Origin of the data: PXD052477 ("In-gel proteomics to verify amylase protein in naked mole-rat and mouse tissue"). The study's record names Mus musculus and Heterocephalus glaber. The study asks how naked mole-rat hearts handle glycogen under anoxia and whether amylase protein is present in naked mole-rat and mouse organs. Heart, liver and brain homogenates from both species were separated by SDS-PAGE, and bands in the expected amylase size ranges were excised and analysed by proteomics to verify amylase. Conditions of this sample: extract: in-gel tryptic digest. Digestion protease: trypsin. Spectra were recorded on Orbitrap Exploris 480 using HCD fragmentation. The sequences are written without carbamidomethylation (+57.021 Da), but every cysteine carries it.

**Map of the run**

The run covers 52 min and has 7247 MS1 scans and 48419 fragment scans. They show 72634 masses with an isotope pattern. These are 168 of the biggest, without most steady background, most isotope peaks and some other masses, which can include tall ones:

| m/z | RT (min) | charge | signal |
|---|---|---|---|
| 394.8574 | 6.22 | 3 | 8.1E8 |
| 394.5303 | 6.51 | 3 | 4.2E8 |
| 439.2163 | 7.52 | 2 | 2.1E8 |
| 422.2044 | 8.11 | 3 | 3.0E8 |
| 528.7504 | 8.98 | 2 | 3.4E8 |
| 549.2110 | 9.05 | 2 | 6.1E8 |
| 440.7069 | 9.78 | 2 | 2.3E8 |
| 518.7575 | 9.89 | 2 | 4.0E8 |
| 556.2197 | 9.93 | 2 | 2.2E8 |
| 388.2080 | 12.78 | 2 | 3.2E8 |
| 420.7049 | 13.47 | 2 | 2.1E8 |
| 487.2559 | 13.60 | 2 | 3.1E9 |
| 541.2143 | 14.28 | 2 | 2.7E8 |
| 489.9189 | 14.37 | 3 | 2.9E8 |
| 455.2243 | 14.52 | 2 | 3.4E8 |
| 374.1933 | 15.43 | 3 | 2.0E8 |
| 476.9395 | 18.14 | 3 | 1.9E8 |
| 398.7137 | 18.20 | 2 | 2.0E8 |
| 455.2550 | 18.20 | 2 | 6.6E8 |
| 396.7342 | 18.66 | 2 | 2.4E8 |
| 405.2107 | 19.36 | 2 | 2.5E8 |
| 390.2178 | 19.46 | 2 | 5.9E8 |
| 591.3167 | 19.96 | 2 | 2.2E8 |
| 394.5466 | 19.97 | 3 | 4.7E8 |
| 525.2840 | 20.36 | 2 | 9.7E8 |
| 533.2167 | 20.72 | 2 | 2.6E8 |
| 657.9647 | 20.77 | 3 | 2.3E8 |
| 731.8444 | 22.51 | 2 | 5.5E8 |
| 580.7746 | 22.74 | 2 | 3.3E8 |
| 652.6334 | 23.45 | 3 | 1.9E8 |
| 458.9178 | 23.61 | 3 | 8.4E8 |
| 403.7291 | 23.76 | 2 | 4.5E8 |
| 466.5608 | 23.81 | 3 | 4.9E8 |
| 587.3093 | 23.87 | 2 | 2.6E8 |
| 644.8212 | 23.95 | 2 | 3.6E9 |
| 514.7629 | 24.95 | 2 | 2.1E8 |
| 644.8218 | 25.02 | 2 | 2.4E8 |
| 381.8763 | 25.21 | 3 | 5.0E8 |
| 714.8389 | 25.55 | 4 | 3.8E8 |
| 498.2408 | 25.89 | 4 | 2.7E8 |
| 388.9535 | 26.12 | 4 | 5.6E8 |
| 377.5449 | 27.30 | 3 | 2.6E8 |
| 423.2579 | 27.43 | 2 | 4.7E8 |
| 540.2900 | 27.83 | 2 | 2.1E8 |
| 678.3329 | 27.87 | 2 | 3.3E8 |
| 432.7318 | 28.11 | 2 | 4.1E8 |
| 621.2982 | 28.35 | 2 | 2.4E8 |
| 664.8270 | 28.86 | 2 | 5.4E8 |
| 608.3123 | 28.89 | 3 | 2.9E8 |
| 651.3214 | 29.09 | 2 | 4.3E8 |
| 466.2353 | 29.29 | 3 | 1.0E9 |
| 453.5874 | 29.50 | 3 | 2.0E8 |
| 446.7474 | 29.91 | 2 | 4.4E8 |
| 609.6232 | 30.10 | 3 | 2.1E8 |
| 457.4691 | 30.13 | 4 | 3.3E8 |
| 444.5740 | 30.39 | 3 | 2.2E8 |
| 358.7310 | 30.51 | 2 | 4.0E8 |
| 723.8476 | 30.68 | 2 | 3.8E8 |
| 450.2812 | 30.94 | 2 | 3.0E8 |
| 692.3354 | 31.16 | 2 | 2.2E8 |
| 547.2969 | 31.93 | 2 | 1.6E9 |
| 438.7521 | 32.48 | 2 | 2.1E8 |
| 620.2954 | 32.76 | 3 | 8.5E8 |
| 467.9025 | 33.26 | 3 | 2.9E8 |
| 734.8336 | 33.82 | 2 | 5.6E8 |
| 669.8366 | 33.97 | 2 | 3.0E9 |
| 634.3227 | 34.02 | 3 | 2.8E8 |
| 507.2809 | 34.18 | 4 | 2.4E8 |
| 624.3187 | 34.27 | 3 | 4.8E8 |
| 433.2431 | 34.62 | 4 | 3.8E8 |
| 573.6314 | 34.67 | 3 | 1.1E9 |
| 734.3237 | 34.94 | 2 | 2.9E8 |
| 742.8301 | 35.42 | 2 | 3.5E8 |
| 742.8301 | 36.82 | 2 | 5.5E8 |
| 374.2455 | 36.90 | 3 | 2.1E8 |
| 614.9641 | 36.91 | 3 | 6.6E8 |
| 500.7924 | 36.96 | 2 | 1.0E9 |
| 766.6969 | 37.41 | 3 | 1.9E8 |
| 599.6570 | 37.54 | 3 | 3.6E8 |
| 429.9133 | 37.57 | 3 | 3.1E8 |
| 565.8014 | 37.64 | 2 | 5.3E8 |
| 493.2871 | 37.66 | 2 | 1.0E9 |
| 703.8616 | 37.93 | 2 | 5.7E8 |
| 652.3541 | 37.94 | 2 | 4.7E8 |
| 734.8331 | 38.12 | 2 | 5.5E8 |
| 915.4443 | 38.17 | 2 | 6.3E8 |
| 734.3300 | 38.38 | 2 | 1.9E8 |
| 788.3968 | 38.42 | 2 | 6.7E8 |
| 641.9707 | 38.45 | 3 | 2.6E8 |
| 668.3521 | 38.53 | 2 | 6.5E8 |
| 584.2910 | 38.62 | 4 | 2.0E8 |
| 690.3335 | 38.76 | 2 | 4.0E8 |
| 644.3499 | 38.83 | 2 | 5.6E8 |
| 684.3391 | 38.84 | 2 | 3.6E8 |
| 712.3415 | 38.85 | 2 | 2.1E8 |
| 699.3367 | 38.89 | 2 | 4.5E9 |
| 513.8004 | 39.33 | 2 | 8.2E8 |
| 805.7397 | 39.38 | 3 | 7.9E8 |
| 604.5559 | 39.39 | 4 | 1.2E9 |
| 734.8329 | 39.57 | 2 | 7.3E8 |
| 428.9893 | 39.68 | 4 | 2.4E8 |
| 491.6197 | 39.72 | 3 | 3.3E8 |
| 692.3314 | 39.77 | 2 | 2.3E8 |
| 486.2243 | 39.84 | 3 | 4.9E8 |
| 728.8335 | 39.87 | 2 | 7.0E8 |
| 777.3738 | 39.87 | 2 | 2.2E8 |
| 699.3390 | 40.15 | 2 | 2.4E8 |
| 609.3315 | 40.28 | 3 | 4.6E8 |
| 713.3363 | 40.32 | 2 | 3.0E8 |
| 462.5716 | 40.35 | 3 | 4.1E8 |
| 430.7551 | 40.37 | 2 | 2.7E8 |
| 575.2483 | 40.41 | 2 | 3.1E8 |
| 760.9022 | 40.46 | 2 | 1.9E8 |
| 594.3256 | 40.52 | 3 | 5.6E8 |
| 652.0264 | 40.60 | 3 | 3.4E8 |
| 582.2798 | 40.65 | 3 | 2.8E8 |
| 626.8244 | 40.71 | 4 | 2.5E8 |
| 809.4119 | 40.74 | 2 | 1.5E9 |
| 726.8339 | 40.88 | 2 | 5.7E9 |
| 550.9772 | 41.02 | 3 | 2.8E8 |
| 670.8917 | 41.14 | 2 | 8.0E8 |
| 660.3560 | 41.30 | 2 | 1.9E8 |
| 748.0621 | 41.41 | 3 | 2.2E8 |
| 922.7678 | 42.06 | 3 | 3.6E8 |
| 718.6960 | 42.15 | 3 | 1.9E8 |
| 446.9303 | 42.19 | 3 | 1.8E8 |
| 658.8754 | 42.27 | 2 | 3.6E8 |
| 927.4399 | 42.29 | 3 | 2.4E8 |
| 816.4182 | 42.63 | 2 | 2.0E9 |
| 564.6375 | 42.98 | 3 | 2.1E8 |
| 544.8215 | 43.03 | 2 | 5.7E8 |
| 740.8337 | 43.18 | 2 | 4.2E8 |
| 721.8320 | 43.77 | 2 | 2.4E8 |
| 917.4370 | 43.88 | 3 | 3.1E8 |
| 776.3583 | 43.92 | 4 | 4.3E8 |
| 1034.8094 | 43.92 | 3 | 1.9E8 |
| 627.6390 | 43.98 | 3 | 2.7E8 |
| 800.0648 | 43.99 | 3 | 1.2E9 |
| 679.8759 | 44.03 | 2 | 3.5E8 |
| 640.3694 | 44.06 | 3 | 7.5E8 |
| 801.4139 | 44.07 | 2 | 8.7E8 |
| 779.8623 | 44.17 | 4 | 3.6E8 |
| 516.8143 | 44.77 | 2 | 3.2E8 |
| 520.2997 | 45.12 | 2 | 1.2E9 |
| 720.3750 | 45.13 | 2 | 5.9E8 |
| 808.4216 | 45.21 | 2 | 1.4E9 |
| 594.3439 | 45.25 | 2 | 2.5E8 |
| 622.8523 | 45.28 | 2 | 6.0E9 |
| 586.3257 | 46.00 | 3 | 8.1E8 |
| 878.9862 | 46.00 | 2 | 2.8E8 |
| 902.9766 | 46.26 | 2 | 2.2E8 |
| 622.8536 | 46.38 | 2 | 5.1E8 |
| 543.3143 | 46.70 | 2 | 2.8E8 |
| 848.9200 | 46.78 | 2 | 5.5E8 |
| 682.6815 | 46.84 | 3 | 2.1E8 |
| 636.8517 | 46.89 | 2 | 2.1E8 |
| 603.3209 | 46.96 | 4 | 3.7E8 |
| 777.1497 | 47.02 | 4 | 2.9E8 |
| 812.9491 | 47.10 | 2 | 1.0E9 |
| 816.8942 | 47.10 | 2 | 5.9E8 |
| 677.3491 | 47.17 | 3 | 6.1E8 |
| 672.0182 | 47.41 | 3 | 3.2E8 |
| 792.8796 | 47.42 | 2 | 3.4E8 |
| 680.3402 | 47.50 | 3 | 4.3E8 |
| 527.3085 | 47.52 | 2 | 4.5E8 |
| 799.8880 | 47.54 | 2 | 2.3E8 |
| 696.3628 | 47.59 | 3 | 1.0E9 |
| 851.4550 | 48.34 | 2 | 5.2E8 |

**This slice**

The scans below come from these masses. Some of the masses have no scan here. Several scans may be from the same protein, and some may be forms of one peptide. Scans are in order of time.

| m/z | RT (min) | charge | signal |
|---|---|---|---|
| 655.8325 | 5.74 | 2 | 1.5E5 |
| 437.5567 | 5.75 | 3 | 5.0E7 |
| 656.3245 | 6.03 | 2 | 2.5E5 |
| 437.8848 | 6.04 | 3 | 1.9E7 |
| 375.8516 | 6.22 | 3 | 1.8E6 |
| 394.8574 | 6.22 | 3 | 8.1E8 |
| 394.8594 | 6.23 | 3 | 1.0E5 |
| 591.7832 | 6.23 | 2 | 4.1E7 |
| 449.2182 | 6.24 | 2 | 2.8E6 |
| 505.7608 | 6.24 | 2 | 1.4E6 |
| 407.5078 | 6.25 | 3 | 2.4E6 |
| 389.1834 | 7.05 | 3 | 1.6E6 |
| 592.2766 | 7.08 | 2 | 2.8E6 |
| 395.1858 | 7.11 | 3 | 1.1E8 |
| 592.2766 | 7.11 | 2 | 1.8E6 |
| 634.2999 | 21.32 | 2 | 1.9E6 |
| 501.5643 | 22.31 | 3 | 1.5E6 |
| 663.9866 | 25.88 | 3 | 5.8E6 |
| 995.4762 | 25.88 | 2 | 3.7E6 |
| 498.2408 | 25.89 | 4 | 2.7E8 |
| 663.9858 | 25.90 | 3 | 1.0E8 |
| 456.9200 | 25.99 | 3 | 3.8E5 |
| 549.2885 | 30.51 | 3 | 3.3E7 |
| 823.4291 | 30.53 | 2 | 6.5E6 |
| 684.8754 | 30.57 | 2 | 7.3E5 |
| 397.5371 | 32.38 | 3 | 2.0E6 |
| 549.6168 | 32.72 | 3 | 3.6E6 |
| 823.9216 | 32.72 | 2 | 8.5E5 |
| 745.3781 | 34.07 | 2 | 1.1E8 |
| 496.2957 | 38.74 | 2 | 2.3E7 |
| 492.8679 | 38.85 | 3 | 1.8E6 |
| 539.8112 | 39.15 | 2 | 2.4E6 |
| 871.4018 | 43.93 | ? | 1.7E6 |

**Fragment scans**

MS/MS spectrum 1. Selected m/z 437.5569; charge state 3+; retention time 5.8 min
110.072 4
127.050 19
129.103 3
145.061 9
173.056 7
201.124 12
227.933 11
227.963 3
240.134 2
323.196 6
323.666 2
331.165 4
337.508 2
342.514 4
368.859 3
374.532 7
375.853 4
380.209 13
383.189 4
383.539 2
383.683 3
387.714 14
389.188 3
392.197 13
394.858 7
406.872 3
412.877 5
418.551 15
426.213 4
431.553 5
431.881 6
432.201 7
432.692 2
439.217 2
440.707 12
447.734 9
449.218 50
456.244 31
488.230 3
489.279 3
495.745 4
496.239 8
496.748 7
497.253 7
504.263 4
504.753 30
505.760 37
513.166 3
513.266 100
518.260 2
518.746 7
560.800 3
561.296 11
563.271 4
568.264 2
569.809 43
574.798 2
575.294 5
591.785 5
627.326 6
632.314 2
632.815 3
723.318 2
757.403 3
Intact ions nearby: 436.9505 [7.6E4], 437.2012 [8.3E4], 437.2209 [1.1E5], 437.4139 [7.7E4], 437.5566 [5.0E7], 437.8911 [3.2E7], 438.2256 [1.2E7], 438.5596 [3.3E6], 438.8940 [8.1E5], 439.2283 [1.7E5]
Annotated peaks: immonium H at 110.072, y1-H2O at 129.103, a2 at 145.061, b2 at 173.056, y5 2+ at 323.196, y8 3+ at 342.514, y9 3+ at 380.209, y6 2+ at 387.714, y10 3+ at 418.551, p-H2O 3+ at 431.553, p-NH3 3+ at 431.881, y7-NH3 2+ at 447.734, y7 2+ at 456.244, y4 at 489.279, y8-H2O 2+ at 504.263, y8-NH3 2+ at 504.753, y8 2+ at 513.266, y9-H2O 2+ at 560.800, y9-NH3 2+ at 561.296, y9 2+ at 569.809, y10 2+ at 627.326, y6-NH3 at 757.403
Ranking:
  GDINHERGERK (high, 99%)
Protein: Sodium/potassium-transporting ATPase subunit beta-1 (Atp1b1, P14094, Mus musculus)

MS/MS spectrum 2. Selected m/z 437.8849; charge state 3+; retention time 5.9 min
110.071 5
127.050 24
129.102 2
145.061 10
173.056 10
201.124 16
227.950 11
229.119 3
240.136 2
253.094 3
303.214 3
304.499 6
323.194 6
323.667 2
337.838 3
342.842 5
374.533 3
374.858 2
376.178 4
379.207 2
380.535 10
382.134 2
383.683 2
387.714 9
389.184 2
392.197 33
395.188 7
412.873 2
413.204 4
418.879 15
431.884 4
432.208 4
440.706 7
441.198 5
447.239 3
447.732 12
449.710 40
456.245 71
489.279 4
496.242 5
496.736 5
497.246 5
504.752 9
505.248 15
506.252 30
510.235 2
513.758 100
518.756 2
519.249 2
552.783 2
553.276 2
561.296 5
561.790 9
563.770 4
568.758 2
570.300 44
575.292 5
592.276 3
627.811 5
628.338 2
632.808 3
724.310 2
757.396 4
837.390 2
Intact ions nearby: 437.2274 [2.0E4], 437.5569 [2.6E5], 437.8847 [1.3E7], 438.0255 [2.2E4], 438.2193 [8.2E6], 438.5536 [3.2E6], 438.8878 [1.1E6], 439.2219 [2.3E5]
Relative to scan 1, the neutral mass is about 0.98 Da heavier. Shared peaks include that scan's b2, y4, y5 2+, y6 2+ and y7 2+. Moved by the same mass, divided by the ion's charge: that scan's y8 2+ to 513.758, y8 3+ to 342.842, y9 2+ to 570.300, y9 3+ to 380.535, y10 2+ to 627.811.
Annotated peaks: immonium H at 110.071, y1-H2O at 129.102, a2 at 145.061, b2 at 173.056, int(DI-CO) at 201.124, int(DI) at 229.119, int(N[Deamidated]H) at 253.094, y2 at 303.214, y5 2+ at 323.194, y8 3+ at 342.842, y9 3+ at 380.535, int(N[Deamidated]HE) at 382.134, y6 2+ at 387.714, y10 3+ at 418.879, p-H2O 3+ at 431.884, p-NH3 3+ at 432.208, y7-H2O 2+ at 447.239, y7-NH3 2+ at 447.732, y7 2+ at 456.245, y4 at 489.279, y8-H2O 2+ at 504.752, y8-NH3 2+ at 505.248, y8 2+ at 513.758, y9-H2O 2+ at 561.296, y9-NH3 2+ at 561.790, y9 2+ at 570.300, y10 2+ at 627.811, y6-NH3 at 757.396
Ranking:
  GDIN[Deamidated]HERGERK (high, 99%)
Protein: Sodium/potassium-transporting ATPase subunit beta-1 (Atp1b1, P14094, Mus musculus)

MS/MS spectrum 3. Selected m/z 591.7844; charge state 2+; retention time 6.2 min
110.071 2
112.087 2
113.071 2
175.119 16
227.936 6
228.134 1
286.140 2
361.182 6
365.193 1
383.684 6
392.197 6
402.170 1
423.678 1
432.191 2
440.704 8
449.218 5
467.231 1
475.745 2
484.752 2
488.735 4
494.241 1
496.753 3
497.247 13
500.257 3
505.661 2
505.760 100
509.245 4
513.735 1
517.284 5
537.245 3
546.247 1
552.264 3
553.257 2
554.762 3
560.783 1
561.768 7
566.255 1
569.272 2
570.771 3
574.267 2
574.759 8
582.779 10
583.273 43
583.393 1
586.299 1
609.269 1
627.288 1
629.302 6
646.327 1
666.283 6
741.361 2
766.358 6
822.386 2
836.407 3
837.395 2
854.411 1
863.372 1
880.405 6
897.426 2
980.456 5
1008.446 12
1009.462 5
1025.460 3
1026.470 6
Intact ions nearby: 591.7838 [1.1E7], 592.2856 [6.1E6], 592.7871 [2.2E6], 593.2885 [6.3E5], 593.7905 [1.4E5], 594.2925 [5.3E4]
Compared with scan 1, this peptide measures about 128.09 Da lighter. Shifted by that mass, divided by the ion's charge: scan 1's y4 to 361.182 (y3 here), y7 2+ to 392.197 (y6 2+ here), y8 2+ to 449.218 (y7 2+ here), y9 2+ to 505.760 (y8 2+ here).
Annotated peaks: immonium H at 110.071, immonium R-NH3 at 112.087, y1 at 175.119, int(IN) at 228.134, b3 at 286.140, y3 at 361.182, int(INH) at 365.193, y6-NH3 2+ at 383.684, y6 2+ at 392.197, y7-NH3 2+ at 440.704, y7 2+ at 449.218, y8-H2O 2+ at 496.753, y8-NH3 2+ at 497.247, y4-NH3 at 500.257, y8 2+ at 505.760, a5 at 509.245, y4 at 517.284, b5 at 537.245, y9-NH3 2+ at 554.762, p-H2O 2+ at 582.779, p-NH3 2+ at 583.273, y5-NH3 at 629.302, y5 at 646.327, b6 at 666.283, y6-NH3 at 766.358, b7 at 822.386, y7-NH3 at 880.405, y7 at 897.426, a9 at 980.456, b9 at 1008.446
Ranking:
  GDINHERGER (high, 99%)
Protein: Sodium/potassium-transporting ATPase subunit beta-1 (Atp1b1, P14094, Mus musculus)

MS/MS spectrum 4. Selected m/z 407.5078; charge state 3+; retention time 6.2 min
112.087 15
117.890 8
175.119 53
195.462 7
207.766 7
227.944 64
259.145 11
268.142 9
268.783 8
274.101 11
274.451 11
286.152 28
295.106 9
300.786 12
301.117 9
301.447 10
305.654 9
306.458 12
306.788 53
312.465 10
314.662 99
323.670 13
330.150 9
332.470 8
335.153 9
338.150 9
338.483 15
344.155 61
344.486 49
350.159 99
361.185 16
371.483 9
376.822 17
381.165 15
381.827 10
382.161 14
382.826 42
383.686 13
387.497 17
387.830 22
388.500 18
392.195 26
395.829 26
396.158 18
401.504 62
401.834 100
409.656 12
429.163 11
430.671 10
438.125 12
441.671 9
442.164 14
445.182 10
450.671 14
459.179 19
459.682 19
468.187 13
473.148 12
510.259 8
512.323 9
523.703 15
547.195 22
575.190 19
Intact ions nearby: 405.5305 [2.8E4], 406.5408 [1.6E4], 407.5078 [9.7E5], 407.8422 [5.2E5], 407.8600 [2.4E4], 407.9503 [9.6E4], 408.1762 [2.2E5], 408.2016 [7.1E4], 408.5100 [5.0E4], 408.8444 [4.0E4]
Compared with scan 3, this peptide measures about 37.95 Da heavier. Recurring here: scan 3's y1, y3 and y6 2+. Moved by the same mass: scan 3's b5 to 575.190.
Annotated peaks: immonium R-NH3 at 112.087, y1 at 175.119, y4 2+ at 259.145, y2-H2O at 286.152, y5-H2O 2+ at 314.662, y5 2+ at 323.670, y3-NH3 at 344.155, y3 at 361.185, y6-NH3 2+ at 383.686, y9 3+ at 388.500, y6 2+ at 392.195, p-H2O 3+ at 401.504, p-NH3 3+ at 401.834, b7 2+ at 430.671, b4 at 438.125, b8-NH3 2+ at 450.671, b8 2+ at 459.179, b8 2+ iso1 at 459.682, b9 2+ at 523.703, a5 at 547.195, b5 at 575.190
Ranking:
  GDINHERGER plus a calcium ion in place of two protons (+37.947 Da), site not determined (fairly high, 90%)
Protein: Sodium/potassium-transporting ATPase subunit beta-1 (Atp1b1, P14094, Mus musculus)

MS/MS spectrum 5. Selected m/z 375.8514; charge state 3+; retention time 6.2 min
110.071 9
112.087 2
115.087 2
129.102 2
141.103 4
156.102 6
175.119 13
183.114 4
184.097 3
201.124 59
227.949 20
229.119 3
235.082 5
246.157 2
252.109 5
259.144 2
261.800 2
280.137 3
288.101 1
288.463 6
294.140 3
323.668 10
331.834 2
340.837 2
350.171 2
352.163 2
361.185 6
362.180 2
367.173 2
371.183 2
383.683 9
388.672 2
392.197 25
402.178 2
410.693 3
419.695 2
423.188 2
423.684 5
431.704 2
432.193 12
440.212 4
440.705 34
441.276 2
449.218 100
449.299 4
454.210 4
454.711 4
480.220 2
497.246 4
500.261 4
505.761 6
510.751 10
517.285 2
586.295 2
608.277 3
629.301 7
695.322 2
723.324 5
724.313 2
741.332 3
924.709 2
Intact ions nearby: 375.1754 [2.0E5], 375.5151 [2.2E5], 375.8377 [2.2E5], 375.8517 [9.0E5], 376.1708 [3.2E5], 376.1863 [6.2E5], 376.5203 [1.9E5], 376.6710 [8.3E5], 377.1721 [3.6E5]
Relative to scan 3, this peptide measures about 57.02 Da lighter. The two peak together, so the shorter may have broken off the longer in the ion source. The peaks in common include scan 3's y1, y3, y4, y6 2+, y7 2+ and y8 2+. Shifted by that mass: that scan's b3 to 229.119 (b2 here), b5 to 480.220 (b4 here).
Annotated peaks: immonium H at 110.071, immonium R-NH3 at 112.087, y1 at 175.119, a2 at 201.124, b2 at 229.119, int(NH) at 252.109, y4 2+ at 259.144, y6 3+ at 261.800, y5 2+ at 323.668, y3 at 361.185, y6-NH3 2+ at 383.683, y6 2+ at 392.197, y7-H2O 2+ at 440.212, y7-NH3 2+ at 440.705, y7 2+ at 449.218, b4 at 480.220, y8-NH3 2+ at 497.246, y4-NH3 at 500.261, y8 2+ at 505.761, y4 at 517.285, y5-NH3 at 629.301
Ranking:
  DINHERGER (high, 99%)
Protein: Sodium/potassium-transporting ATPase subunit beta-1 (Atp1b1, P14094, Mus musculus)

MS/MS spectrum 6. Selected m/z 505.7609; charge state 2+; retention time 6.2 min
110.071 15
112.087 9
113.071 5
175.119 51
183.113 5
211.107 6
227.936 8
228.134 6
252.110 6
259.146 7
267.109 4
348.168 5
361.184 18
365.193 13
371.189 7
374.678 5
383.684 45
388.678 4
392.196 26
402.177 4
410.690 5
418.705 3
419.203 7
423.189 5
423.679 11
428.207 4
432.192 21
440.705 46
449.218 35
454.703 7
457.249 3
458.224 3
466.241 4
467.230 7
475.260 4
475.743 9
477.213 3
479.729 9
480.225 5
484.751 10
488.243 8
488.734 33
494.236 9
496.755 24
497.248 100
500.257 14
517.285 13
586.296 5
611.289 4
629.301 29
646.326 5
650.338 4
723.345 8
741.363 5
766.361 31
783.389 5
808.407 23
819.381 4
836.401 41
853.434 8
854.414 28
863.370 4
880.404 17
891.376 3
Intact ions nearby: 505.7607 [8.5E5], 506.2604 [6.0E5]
Against scan 5, the neutral mass is about 115.03 Da lighter. The two peak together, so the shorter may have broken off the longer in the ion source. Shared peaks include scan 5's y1, y3, y4, y4 2+, y6 2+ and y7 2+. Shifted by that mass: that scan's b4 to 365.193 (b3 here).
Annotated peaks: immonium H at 110.071, immonium R-NH3 at 112.087, y1 at 175.119, b2-NH3 at 211.107, b2 at 228.134, int(NH) at 252.110, y4 2+ at 259.146, int(HE) at 267.109, b3-NH3 at 348.168, y3 at 361.184, b3 at 365.193, y6-NH3 2+ at 383.684, y6 2+ at 392.196, b7 2+ at 418.705, y7-NH3 2+ at 440.705, y7 2+ at 449.218, a4 at 466.241, b4-NH3 at 477.213, b4 at 494.236, p-H2O 2+ at 496.755, p-NH3 2+ at 497.248, y4-NH3 at 500.257, y4 at 517.285, y5-NH3 at 629.301, y5 at 646.326, b5 at 650.338, y6-NH3 at 766.361, y6 at 783.389, a7 at 808.407, b7-NH3 at 819.381, b7 at 836.401, y7-NH3 at 880.404
Ranking:
  INHERGER (high, 99%)
Protein: Sodium/potassium-transporting ATPase subunit beta-1 (Atp1b1, P14094, Mus musculus)

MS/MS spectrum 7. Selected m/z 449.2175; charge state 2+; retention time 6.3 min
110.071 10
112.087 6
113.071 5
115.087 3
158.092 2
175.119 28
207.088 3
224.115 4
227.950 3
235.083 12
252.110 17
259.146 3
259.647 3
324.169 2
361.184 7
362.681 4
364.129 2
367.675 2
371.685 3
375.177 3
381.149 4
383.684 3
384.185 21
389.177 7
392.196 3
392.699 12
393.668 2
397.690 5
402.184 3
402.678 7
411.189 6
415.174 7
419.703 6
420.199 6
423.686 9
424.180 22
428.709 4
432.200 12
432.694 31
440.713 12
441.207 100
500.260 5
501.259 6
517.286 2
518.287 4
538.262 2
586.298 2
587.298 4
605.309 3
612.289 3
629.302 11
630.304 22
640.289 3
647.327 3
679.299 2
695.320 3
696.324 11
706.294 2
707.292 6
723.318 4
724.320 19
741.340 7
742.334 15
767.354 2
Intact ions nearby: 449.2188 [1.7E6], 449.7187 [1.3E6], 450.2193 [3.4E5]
Relative to scan 6, the neutral mass is about 113.09 Da lighter. The two peak together, so the shorter may have broken off the longer in the ion source. Shared peaks include that scan's y1, y3, y4, y4 2+ and y6 2+. Shifted by that mass: that scan's b3 to 252.110 (b2 here), b4 to 381.149 (b3 here), b7 to 723.318 (b6 here).
Annotated peaks: immonium H at 110.071, immonium R-NH3 at 112.087, y1-NH3 at 158.092, y1 at 175.119, a2 at 224.115, b2-NH3 at 235.083, b2 at 252.110, y4 2+ at 259.146, y3 at 361.184, b3-NH3 at 364.129, b3 at 381.149, y6-NH3 2+ at 383.684, y6 2+ at 392.196, y4-NH3 at 500.260, y4 at 517.286, y5-NH3 at 629.302, a6 at 695.320, b6-NH3 at 706.294, b6 at 723.318
Ranking:
  NHERGER (high, 98%)
Protein: Sodium/potassium-transporting ATPase subunit beta-1 (Atp1b1, P14094, Mus musculus)

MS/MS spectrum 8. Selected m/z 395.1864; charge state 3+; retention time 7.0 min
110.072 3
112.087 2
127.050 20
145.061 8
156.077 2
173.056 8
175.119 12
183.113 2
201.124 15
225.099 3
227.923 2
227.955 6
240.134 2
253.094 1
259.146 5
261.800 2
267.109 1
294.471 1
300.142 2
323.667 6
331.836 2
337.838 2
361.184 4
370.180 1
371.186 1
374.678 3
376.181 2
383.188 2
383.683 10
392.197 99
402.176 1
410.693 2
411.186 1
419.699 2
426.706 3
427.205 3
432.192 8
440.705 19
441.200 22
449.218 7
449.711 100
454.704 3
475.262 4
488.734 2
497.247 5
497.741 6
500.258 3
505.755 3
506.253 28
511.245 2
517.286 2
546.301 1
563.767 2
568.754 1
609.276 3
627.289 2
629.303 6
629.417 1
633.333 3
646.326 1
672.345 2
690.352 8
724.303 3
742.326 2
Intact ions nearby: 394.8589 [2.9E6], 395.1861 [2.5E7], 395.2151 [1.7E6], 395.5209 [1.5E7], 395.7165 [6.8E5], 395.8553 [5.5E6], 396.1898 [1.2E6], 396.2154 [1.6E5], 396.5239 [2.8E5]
Compared with scan 3, the neutral mass is about 0.98 Da heavier. Shared peaks include scan 3's y1, y3, y4, y5 and y6 2+. Moved by the same mass, divided by the ion's charge: that scan's y7 2+ to 449.711, y8 2+ to 506.253.
Annotated peaks: immonium H at 110.072, immonium R-NH3 at 112.087, a2 at 145.061, b2 at 173.056, y1 at 175.119, int(N[Deamidated]H-CO) at 225.099, int(N[Deamidated]H) at 253.094, y4 2+ at 259.146, int(HE) at 267.109, y7 3+ at 300.142, y5 2+ at 323.667, y8 3+ at 337.838, y3 at 361.184, y9 3+ at 376.181, y6-H2O 2+ at 383.188, y6-NH3 2+ at 383.683, y6 2+ at 392.197, b8 2+ at 440.705, y7-NH3 2+ at 441.200, y7 2+ at 449.711, y8-H2O 2+ at 497.247, y8-NH3 2+ at 497.741, y4-NH3 at 500.258, y8 2+ at 506.253, y4 at 517.286, y9 2+ at 563.767, y5-NH3 at 629.303, y5 at 646.326
Ranking:
  GDIN[Deamidated]HERGER (high, 99%)
Protein: Sodium/potassium-transporting ATPase subunit beta-1 (Atp1b1, P14094, Mus musculus)

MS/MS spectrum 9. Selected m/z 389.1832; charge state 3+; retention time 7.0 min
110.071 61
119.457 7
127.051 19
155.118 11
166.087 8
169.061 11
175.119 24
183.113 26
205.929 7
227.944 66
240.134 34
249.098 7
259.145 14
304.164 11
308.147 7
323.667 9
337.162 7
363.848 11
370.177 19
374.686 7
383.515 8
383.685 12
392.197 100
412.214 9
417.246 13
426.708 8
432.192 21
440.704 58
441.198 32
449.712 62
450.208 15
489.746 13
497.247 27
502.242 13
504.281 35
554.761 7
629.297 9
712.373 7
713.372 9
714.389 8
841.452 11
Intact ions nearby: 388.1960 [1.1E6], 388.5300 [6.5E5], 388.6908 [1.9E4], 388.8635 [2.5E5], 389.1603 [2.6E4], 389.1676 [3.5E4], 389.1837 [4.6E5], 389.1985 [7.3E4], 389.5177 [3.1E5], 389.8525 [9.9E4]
Against scan 3, the neutral mass is about 17.03 Da lighter. The peaks in common include scan 3's y1 and y6 2+. Shifted by that mass, divided by the ion's charge: that scan's y7 2+ to 440.704, y8 2+ to 497.247.
Annotated peaks: immonium H at 110.071, y1 at 175.119, y4 2+ at 259.145, y2 at 304.164, y5 2+ at 323.667, y9 3+ at 370.177, y6-NH3 2+ at 383.685, y6 2+ at 392.197, y7-NH3 2+ at 432.192, y7 2+ at 440.704, y8 2+ at 497.247, y9 2+ at 554.761, y5-NH3 at 629.297
Ranking:
  GDIN[Ammonia-loss]HERGER (medium, 75%)
Protein: Sodium/potassium-transporting ATPase subunit beta-1 (Atp1b1, P14094, Mus musculus), if the peptide is right

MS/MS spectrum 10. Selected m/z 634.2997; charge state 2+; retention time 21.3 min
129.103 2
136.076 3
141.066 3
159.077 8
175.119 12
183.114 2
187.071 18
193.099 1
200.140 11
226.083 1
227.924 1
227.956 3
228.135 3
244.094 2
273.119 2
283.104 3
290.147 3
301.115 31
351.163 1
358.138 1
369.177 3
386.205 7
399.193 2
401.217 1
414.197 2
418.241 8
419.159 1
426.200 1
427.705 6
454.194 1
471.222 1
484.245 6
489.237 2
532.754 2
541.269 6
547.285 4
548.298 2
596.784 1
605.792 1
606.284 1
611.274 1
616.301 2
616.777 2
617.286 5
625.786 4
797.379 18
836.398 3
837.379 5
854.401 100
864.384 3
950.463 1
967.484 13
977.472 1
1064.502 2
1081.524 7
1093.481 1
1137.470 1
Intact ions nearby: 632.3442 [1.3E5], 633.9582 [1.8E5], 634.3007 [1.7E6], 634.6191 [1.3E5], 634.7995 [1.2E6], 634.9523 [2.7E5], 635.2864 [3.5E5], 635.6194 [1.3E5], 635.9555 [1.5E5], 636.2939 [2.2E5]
Annotated peaks: immonium Y at 136.076, a2 at 159.077, y1 at 175.119, b2 at 187.071, int(NI-CO) at 200.140, int(EN-H2O) at 226.083, int(NI) at 228.135, int(EN) at 244.094, a3 at 273.119, b3-H2O at 283.104, y2 at 290.147, b3 at 301.115, a4 at 386.205, y6 2+ at 399.193, y3-NH3 at 401.217, b4 at 414.197, y3 at 418.241, y7 2+ at 427.705, b5-NH3 at 454.194, b5 at 471.222, y8 2+ at 484.245, y9-NH3 2+ at 532.754, y9 2+ at 541.269, y4 at 547.285, y10-H2O 2+ at 596.784, y10 2+ at 605.792, y5-H2O at 616.301, y5-NH3 at 617.286, p-NH3 2+ at 625.786, y6 at 797.379, y7-H2O at 836.398, y7-NH3 at 837.379, y7 at 854.401, y8-NH3 at 950.463, y8 at 967.484, y9-NH3 at 1064.502, y9 at 1081.524, b10 at 1093.481
Ranking:
  GENIGYSEKDR (high, 99%)
Protein: Sodium/potassium-transporting ATPase subunit beta-1 (Atp1b1, P14094, Mus musculus)

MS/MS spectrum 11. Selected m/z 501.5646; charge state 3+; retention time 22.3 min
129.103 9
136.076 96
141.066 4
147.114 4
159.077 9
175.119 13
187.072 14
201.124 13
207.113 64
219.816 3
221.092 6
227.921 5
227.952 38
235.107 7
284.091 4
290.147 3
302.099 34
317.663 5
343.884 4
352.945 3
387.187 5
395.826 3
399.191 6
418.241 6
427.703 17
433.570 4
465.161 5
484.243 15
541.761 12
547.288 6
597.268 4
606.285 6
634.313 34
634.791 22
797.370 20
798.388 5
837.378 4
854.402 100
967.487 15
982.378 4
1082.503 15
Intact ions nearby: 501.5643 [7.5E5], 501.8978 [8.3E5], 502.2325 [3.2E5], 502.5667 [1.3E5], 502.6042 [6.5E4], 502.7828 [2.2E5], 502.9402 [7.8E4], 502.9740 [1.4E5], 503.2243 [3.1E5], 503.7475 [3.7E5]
Compared with scan 10, this peptide measures about 235.09 Da heavier. Recurring here: that scan's y3, y4, y6, y6 2+, y7, y7 2+, y8 and y8 2+.
Annotated peaks: immonium Y at 136.076, int(GE-CO) at 159.077, y1 at 175.119, int(GE) at 187.072, a2 at 207.113, int(YG) at 221.092, b2 at 235.107, y2 at 290.147, int(GEN[Deamidated]) at 302.099, y5 2+ at 317.663, y6 2+ at 399.191, y3 at 418.241, y7 2+ at 427.703, int(YGEN[Deamidated]) at 465.161, y8 2+ at 484.243, y9 2+ at 541.761, y4 at 547.288, y10-H2O 2+ at 597.268, y10 2+ at 606.285, y5 at 634.313, y11 2+ at 634.791, y6 at 797.370, y7-NH3 at 837.378, y7 at 854.402, y8 at 967.487, y9 at 1082.503
Ranking:
  AYGEN[Deamidated]IGYSEKDR (high, 99%)
Protein: Sodium/potassium-transporting ATPase subunit beta-1 (Atp1b1, P14094, Mus musculus)

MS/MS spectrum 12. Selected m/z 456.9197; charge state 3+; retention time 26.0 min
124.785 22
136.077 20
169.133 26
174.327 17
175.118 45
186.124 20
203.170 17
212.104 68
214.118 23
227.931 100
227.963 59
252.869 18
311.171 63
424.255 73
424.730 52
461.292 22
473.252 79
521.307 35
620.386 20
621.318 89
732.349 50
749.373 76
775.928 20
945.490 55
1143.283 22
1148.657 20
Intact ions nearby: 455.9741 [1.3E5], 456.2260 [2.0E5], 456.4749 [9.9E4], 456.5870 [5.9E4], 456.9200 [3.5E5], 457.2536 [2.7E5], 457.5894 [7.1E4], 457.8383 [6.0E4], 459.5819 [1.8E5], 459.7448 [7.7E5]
Annotated peaks: y1 at 175.118, int(GK) at 186.124, b2 at 212.104, int(NV) at 214.118, b3 at 311.171, b4 at 424.255, y7 2+ at 424.730, y8 2+ at 473.252, b5 at 521.307, b6 at 620.386, y5 at 621.318, y6-NH3 at 732.349, y6 at 749.373, y8 at 945.490
Ranking:
  PNVLPVQCTGKR (high, 99%)
Protein: Sodium/potassium-transporting ATPase subunit beta-1 (Atp1b1, P14094, Mus musculus)

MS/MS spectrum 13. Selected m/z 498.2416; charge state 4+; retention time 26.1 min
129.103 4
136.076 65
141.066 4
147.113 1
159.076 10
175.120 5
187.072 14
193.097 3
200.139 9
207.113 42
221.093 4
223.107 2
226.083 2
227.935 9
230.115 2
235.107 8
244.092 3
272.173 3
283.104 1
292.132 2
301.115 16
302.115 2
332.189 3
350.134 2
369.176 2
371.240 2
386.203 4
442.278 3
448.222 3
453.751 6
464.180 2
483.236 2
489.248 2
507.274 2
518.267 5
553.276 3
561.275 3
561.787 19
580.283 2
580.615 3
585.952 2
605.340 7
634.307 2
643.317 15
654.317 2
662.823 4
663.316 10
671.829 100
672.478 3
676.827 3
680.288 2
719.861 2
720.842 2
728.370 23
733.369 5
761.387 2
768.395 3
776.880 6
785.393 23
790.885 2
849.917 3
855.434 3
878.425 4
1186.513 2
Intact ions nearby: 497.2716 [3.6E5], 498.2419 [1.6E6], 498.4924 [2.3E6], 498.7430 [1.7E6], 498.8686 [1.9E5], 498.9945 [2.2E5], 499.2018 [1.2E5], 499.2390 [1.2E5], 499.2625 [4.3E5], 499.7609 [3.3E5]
Relative to scan 11, this peptide measures about 487.27 Da heavier. The peaks in common include scan 11's b2 and y1. Moved by the same mass, divided by the ion's charge: scan 11's y9 2+ to 785.393 (y13 2+ here), y10 2+ to 849.917 (y14 2+ here), y11 2+ to 878.425 (y15 2+ here).
Annotated peaks: immonium Y at 136.076, int(GE-CO) at 159.076, y1 at 175.120, int(GE) at 187.072, int(YG-CO) at 193.097, a2 at 207.113, int(YG) at 221.093, int(EN-H2O) at 226.083, b2 at 235.107, int(EN) at 244.092, int(GEN-H2O) at 283.104, b3 at 292.132, int(GEN) at 301.115, y5 2+ at 332.189, int(YGE) at 350.134, y11 3+ at 448.222, y7 2+ at 453.751, int(YGEN) at 464.180, y4 at 507.274, y8 2+ at 518.267, y9-NH3 2+ at 553.276, y9 2+ at 561.787, y15 3+ at 585.952, y10-H2O 2+ at 634.307, y10 2+ at 643.317, y11-H2O 2+ at 662.823, y11-NH3 2+ at 663.316, y11 2+ at 671.829, y12-NH3 2+ at 719.861, y12 2+ at 728.370, y13-NH3 2+ at 776.880, y13 2+ at 785.393, y14 2+ at 849.917, y15 2+ at 878.425
Ranking:
  AYGENIGYSEKDRFQGR (high, 99%)
Protein: Sodium/potassium-transporting ATPase subunit beta-1 (Atp1b1, P14094, Mus musculus)

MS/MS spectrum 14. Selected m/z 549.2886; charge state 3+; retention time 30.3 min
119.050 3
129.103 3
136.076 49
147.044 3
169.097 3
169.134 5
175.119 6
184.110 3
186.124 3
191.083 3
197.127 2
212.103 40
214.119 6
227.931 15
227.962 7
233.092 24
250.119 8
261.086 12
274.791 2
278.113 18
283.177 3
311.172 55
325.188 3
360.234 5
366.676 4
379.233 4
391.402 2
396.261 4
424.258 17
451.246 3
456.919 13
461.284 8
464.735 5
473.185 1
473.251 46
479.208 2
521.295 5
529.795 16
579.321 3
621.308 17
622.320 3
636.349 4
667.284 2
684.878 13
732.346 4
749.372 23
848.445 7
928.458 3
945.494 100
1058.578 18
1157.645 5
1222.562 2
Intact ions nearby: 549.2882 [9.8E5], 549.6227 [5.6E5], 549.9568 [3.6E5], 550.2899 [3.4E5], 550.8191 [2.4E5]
Relative to scan 12, the neutral mass is about 277.11 Da heavier. Recurring here: that scan's y1, y5, y6, y8 and y8 2+.
Annotated peaks: immonium Y at 136.076, int(PV-CO) at 169.134, y1 at 175.119, int(NP-CO) at 184.110, int(GK) at 186.124, int(PV) at 197.127, int(NP) at 212.103, int(NV) at 214.119, a2 at 250.119, b2-NH3 at 261.086, b2 at 278.113, int(PNV) at 311.172, int(PVQ) at 325.188, y3 at 360.234, y6-NH3 2+ at 366.676, int(PNVL) at 424.258, y12 3+ at 456.919, y4 at 461.284, y8-NH3 2+ at 464.735, y8 2+ at 473.251, y9 2+ at 529.795, y10 2+ at 579.321, y5 at 621.308, y11 2+ at 636.349, y12 2+ at 684.878, y6-NH3 at 732.346, y6 at 749.372, y7 at 848.445, y8-NH3 at 928.458, y8 at 945.494, y9 at 1058.578, y10 at 1157.645
Ranking:
  YNPNVLPVQCTGKR (high, 99%)
Protein: Sodium/potassium-transporting ATPase subunit beta-1 (Atp1b1, P14094, Mus musculus)

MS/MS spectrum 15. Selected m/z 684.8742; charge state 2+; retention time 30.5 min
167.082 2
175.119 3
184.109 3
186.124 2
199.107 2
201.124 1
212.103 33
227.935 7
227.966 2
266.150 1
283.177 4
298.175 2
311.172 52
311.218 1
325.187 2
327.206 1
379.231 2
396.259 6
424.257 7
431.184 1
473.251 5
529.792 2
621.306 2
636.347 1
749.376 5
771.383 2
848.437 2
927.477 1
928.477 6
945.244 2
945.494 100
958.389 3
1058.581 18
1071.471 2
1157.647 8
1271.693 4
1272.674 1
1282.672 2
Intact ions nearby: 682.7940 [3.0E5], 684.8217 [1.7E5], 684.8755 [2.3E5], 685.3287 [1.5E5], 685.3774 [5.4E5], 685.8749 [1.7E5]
Same neutral mass as scan 12, at another charge, but 5 min later. The peaks in common include scan 12's b2, b3, b4, y1, y5, y6, y8 and y8 2+.
Annotated peaks: y1 at 175.119, a2 at 184.109, int(GK) at 186.124, b2 at 212.103, a3 at 283.177, b3 at 311.172, int(PVQ) at 325.187, int(NVL) at 327.206, a4 at 396.259, b4 at 424.257, y8 2+ at 473.251, y9 2+ at 529.792, y5 at 621.306, y11 2+ at 636.347, y6 at 749.376, y7 at 848.437, y8-H2O at 927.477, y8-NH3 at 928.477, y8 at 945.494, y9 at 1058.581, y10 at 1157.647, y11 at 1271.693
Ranking:
  PNVLPVQCTGKR (high, 99%)
Protein: Sodium/potassium-transporting ATPase subunit beta-1 (Atp1b1, P14094, Mus musculus)

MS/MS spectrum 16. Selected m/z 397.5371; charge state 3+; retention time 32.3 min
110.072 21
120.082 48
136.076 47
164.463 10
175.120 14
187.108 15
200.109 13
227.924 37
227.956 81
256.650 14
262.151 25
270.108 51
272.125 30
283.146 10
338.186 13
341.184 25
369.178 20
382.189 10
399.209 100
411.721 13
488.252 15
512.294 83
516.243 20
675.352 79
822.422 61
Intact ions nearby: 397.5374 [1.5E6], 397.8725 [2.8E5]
Annotated peaks: immonium H at 110.072, immonium Y at 136.076, y1 at 175.120, y3 2+ at 200.109, y2 at 262.151, y5 2+ at 338.186, y3-NH3 at 382.189, y3 at 399.209, a5 at 488.252, b5 at 516.243, y5 at 675.352
Ranking:
  MAVVDIYHSR (low, 40%)
Protein: Transcriptional adapter 2-alpha (Tada2a, Q8CHV6, Mus musculus), if the peptide is right

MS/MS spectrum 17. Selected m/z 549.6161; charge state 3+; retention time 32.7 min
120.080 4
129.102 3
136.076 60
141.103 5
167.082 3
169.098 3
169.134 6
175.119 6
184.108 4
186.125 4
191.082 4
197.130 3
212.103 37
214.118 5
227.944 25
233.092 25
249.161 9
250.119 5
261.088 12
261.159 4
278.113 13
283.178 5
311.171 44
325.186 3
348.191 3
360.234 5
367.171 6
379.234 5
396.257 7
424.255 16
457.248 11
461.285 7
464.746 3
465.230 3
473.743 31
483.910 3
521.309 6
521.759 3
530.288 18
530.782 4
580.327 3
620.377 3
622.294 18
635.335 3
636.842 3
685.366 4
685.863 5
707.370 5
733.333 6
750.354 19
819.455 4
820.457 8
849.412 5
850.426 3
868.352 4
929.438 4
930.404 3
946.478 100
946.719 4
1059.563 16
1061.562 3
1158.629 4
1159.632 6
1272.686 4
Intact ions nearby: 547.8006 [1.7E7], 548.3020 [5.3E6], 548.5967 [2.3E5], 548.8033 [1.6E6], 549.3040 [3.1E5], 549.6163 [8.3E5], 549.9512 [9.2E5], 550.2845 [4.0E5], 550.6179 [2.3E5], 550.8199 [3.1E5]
Compared with scan 14, the neutral mass is about 0.98 Da heavier. The peaks in common include that scan's b2, y1, y3 and y4. Shifted by that mass, divided by the ion's charge: scan 14's y6 to 750.354, y7 to 849.412, y8 to 946.478, y8 2+ to 473.743, y9 to 1059.563.
Annotated peaks: immonium Y at 136.076, int(PV-CO) at 169.134, y1 at 175.119, int(NP-CO) at 184.108, int(GK) at 186.125, int(PV) at 197.130, int(NP) at 212.103, int(NV) at 214.118, a2 at 250.119, b2-NH3 at 261.088, b2 at 278.113, int(PNV) at 311.171, y3 at 360.234, y6-NH3 2+ at 367.171, int(PNVL) at 424.255, y12 3+ at 457.248, y4 at 461.285, y8-NH3 2+ at 465.230, y8 2+ at 473.743, int(PNVLP) at 521.309, y9 2+ at 530.288, int(PNVLPV) at 620.377, y11 2+ at 636.842, y12 2+ at 685.366, y12 2+ iso1 at 685.863, y6-NH3 at 733.333, y6 at 750.354, y7 at 849.412, y8-NH3 at 929.438, y8 at 946.478, y9 at 1059.563, y10 at 1158.629, y11 at 1272.686
Ranking:
  YNPNVLPVQ[Deamidated]CTGKR (fairly high, 85%)
Protein: Sodium/potassium-transporting ATPase subunit beta-1 (Atp1b1, P14094, Mus musculus)

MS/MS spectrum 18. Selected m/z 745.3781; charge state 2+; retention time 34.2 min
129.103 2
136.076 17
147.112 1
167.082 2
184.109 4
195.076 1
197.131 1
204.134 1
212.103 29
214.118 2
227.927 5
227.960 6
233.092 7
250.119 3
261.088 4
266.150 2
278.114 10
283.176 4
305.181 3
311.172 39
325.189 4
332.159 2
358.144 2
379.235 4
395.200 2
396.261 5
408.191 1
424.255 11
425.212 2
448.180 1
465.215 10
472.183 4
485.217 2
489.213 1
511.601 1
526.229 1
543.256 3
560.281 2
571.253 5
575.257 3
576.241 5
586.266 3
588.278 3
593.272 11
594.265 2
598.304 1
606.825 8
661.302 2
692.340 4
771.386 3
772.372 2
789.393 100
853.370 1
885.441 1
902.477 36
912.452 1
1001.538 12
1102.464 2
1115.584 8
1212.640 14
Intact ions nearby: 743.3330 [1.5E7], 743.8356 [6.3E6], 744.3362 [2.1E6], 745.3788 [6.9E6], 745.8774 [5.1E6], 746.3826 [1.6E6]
Relative to scan 14, the neutral mass is about 156.10 Da lighter. Shared peaks include scan 14's b2. Moved by the same mass: that scan's y3 to 204.134 (y2 here), y4 to 305.181 (y3 here), y5 to 465.215 (y4 here), y6 to 593.272 (y5 here), y7 to 692.340 (y6 here).
Annotated peaks: y1-H2O at 129.103, immonium Y at 136.076, y1 at 147.112, int(NP-CO) at 184.109, int(PV) at 197.131, y2 at 204.134, int(NP) at 212.103, int(NV) at 214.118, a2 at 250.119, b2-NH3 at 261.088, b2 at 278.114, y3 at 305.181, int(PNV) at 311.172, int(PVQ) at 325.189, b3-NH3 at 358.144, y7 2+ at 395.200, int(PNVL) at 424.255, int(NPNV) at 425.212, y4-NH3 at 448.180, y4 at 465.215, b4-NH3 at 472.183, int(PVQC) at 485.217, b4 at 489.213, a5 at 560.281, b5-NH3 at 571.253, y5-H2O at 575.257, y5-NH3 at 576.241, int(PVQCT) at 586.266, b5 at 588.278, y5 at 593.272, y11-NH3 2+ at 598.304, y11 2+ at 606.825, y6 at 692.340, y7-H2O at 771.386, y7-NH3 at 772.372, y7 at 789.393, y8-NH3 at 885.441, y8 at 902.477, y9 at 1001.538, y10 at 1115.584, y11 at 1212.640
Ranking:
  YNPNVLPVQCTGK (high, 99%)
Protein: Sodium/potassium-transporting ATPase subunit beta-1 (Atp1b1, P14094, Mus musculus)

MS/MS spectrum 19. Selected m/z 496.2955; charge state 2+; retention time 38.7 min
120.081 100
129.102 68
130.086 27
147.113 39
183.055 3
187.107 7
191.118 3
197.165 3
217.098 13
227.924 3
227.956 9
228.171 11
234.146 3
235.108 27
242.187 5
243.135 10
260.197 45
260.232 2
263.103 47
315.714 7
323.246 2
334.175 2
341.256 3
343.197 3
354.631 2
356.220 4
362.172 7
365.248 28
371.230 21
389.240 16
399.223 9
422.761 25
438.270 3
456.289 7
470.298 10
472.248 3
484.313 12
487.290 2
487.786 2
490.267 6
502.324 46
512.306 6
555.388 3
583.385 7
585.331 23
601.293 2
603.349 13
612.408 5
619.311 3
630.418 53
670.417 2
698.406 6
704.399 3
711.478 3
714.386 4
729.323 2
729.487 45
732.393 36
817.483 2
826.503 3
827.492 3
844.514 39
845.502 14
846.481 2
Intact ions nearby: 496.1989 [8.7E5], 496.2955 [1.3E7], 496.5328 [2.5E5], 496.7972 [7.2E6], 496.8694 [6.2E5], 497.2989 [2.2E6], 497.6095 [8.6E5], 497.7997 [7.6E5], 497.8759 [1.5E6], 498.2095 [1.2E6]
Annotated peaks: immonium F at 120.081, y1-H2O at 129.102, y1-NH3 at 130.086, y1 at 147.113, int(VK) at 228.171, a2 at 235.108, y2-H2O at 242.187, int(IE) at 243.135, y2 at 260.197, b2 at 263.103, y5 2+ at 315.714, a3 at 334.175, int(VKI) at 341.256, int(DVK) at 343.197, int(IEI) at 356.220, b3 at 362.172, y6 2+ at 365.248, y3-H2O at 371.230, y3 at 389.240, y7 2+ at 422.761, int(VKIE) at 470.298, y4-H2O at 484.313, p-H2O 2+ at 487.290, p-NH3 2+ at 487.786, b4 at 490.267, y4 at 502.324, b5 at 603.349, y5-H2O at 612.408, y5 at 630.418, a6 at 704.399, y6-H2O at 711.478, b6-H2O at 714.386, y6 at 729.487, b6 at 732.393, y7-H2O at 826.503, y7-NH3 at 827.492, y7 at 844.514
Ranking:
  FDVKIEIK (high, 99%)
Protein: Sodium/potassium-transporting ATPase subunit beta-1 (Atp1b1, P14094, Mus musculus)

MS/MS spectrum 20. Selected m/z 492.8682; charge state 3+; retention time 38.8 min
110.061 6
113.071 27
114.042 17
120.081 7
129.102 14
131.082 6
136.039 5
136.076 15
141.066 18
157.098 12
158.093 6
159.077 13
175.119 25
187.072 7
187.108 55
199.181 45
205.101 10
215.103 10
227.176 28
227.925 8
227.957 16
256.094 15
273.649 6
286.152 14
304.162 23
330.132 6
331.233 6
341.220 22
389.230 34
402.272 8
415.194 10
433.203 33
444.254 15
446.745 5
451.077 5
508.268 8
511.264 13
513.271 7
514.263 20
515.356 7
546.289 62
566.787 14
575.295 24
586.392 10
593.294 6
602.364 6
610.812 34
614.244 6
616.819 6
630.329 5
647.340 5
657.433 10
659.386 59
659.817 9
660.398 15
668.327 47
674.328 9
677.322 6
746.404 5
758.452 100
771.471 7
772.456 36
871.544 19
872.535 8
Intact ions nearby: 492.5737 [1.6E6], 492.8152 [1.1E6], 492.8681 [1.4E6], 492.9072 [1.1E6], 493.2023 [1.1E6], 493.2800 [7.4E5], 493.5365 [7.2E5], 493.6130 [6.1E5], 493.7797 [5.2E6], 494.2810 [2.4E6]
Annotated peaks: no assignments
Ranking: not identified
A peptide near this m/z would explain some peaks: DVNAAIAAIK (2+), giving b2 at 215.103, y3 at 331.233, y4 at 402.272, y5 at 515.356, y6 at 586.392, y7 at 657.433, y8 at 771.471

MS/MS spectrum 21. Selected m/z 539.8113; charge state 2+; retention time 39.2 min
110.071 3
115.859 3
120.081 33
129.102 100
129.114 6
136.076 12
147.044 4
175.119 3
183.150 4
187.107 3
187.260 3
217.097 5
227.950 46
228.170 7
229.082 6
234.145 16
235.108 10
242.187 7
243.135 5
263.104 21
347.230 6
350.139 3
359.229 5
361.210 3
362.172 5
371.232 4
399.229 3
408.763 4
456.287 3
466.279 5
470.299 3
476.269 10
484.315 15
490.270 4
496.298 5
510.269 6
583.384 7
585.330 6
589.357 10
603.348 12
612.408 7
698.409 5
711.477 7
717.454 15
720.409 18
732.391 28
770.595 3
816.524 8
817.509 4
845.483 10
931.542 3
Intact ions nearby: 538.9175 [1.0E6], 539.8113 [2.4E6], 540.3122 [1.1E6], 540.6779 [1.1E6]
Relative to scan 19, the neutral mass is about 87.03 Da heavier. The peaks in common include scan 19's b2, b3, b4, b5 and b6. Moved by the same mass: that scan's y1 to 234.145 (y2 here), y2 to 347.230 (y3 here), y3 to 476.269 (y4 here), y4 to 589.357 (y5 here), y5 to 717.454 (y6 here).
Annotated peaks: immonium F at 120.081, int(VK) at 228.170, y2 at 234.145, a2 at 235.108, int(KI) at 242.187, int(IE) at 243.135, b2 at 263.104, y3 at 347.230, y6 2+ at 359.229, b3 at 362.172, int(KIE) at 371.232, y7 2+ at 408.763, y8 2+ at 466.279, int(VKIE) at 470.299, y4 at 476.269, int(KIEI) at 484.315, b4 at 490.270, b5-H2O at 585.330, y5 at 589.357, b5 at 603.348, y6 at 717.454, b6 at 732.391, y7 at 816.524, b7 at 845.483, y8 at 931.542
Ranking:
  FDVKIEIKS (high, 99%)
Protein: Sodium/potassium-transporting ATPase subunit beta-1 (Atp1b1, P14094, Mus musculus)

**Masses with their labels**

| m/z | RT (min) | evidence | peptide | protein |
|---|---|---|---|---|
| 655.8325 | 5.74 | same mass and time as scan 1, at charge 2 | GDINHERGERK | Atp1b1 |
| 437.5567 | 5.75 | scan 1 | GDINHERGERK | Atp1b1 |
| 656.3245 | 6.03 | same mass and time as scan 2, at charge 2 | GDIN[Deamidated]HERGERK | Atp1b1 |
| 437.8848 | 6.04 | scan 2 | GDIN[Deamidated]HERGERK | Atp1b1 |
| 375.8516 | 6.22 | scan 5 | DINHERGER | Atp1b1 |
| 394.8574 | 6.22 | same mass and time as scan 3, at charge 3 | GDINHERGER | Atp1b1 |
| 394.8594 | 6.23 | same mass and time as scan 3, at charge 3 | GDINHERGER | Atp1b1 |
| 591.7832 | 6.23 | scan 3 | GDINHERGER | Atp1b1 |
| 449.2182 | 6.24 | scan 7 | NHERGER | Atp1b1 |
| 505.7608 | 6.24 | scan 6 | INHERGER | Atp1b1 |
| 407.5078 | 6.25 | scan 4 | GDINHERGER plus a calcium ion in place of two protons (+37.947 Da), site not determined | Atp1b1 |
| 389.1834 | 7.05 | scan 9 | GDIN[Ammonia-loss]HERGER (uncertain) | Atp1b1, if the peptide is right |
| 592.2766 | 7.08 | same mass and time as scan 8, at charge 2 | GDIN[Deamidated]HERGER | Atp1b1 |
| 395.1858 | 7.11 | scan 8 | GDIN[Deamidated]HERGER | Atp1b1 |
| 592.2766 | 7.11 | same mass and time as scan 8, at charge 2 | GDIN[Deamidated]HERGER | Atp1b1 |
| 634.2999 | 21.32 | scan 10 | GENIGYSEKDR | Atp1b1 |
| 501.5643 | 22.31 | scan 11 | AYGEN[Deamidated]IGYSEKDR | Atp1b1 |
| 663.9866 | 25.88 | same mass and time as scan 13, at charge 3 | AYGENIGYSEKDRFQGR | Atp1b1 |
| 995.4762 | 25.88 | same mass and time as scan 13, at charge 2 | AYGENIGYSEKDRFQGR | Atp1b1 |
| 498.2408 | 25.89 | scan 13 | AYGENIGYSEKDRFQGR | Atp1b1 |
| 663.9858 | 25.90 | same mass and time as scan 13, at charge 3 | AYGENIGYSEKDRFQGR | Atp1b1 |
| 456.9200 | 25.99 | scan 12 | PNVLPVQCTGKR | Atp1b1 |
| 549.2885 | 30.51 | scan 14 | YNPNVLPVQCTGKR | Atp1b1 |
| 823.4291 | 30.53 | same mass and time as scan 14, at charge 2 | YNPNVLPVQCTGKR | Atp1b1 |
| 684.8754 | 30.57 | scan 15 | PNVLPVQCTGKR | Atp1b1 |
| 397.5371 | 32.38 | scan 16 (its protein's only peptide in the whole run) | MAVVDIYHSR (only a guess) | Tada2a, if the peptide is right (rests on one peptide) |
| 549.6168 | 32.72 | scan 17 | YNPNVLPVQ[Deamidated]CTGKR | Atp1b1 |
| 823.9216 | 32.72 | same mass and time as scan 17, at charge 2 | YNPNVLPVQ[Deamidated]CTGKR | Atp1b1 |
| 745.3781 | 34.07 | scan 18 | YNPNVLPVQCTGK | Atp1b1 |
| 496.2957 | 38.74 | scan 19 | FDVKIEIK | Atp1b1 |
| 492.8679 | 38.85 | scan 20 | unassigned | - |
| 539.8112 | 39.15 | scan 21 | FDVKIEIKS | Atp1b1 |
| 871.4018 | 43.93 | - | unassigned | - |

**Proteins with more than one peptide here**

- Scans 1, 2, 3, 4, 5, 6, 7, 8, 10, 11, 12, 13, 14, 15, 17, 18, 19 and 21: 13 peptides of Sodium/potassium-transporting ATPase subunit beta-1 (Atp1b1, P14094, Mus musculus). These scans cover residues 137-147, 205-218 and 279-304 of its 304 residues. Scan 9 may belong here too.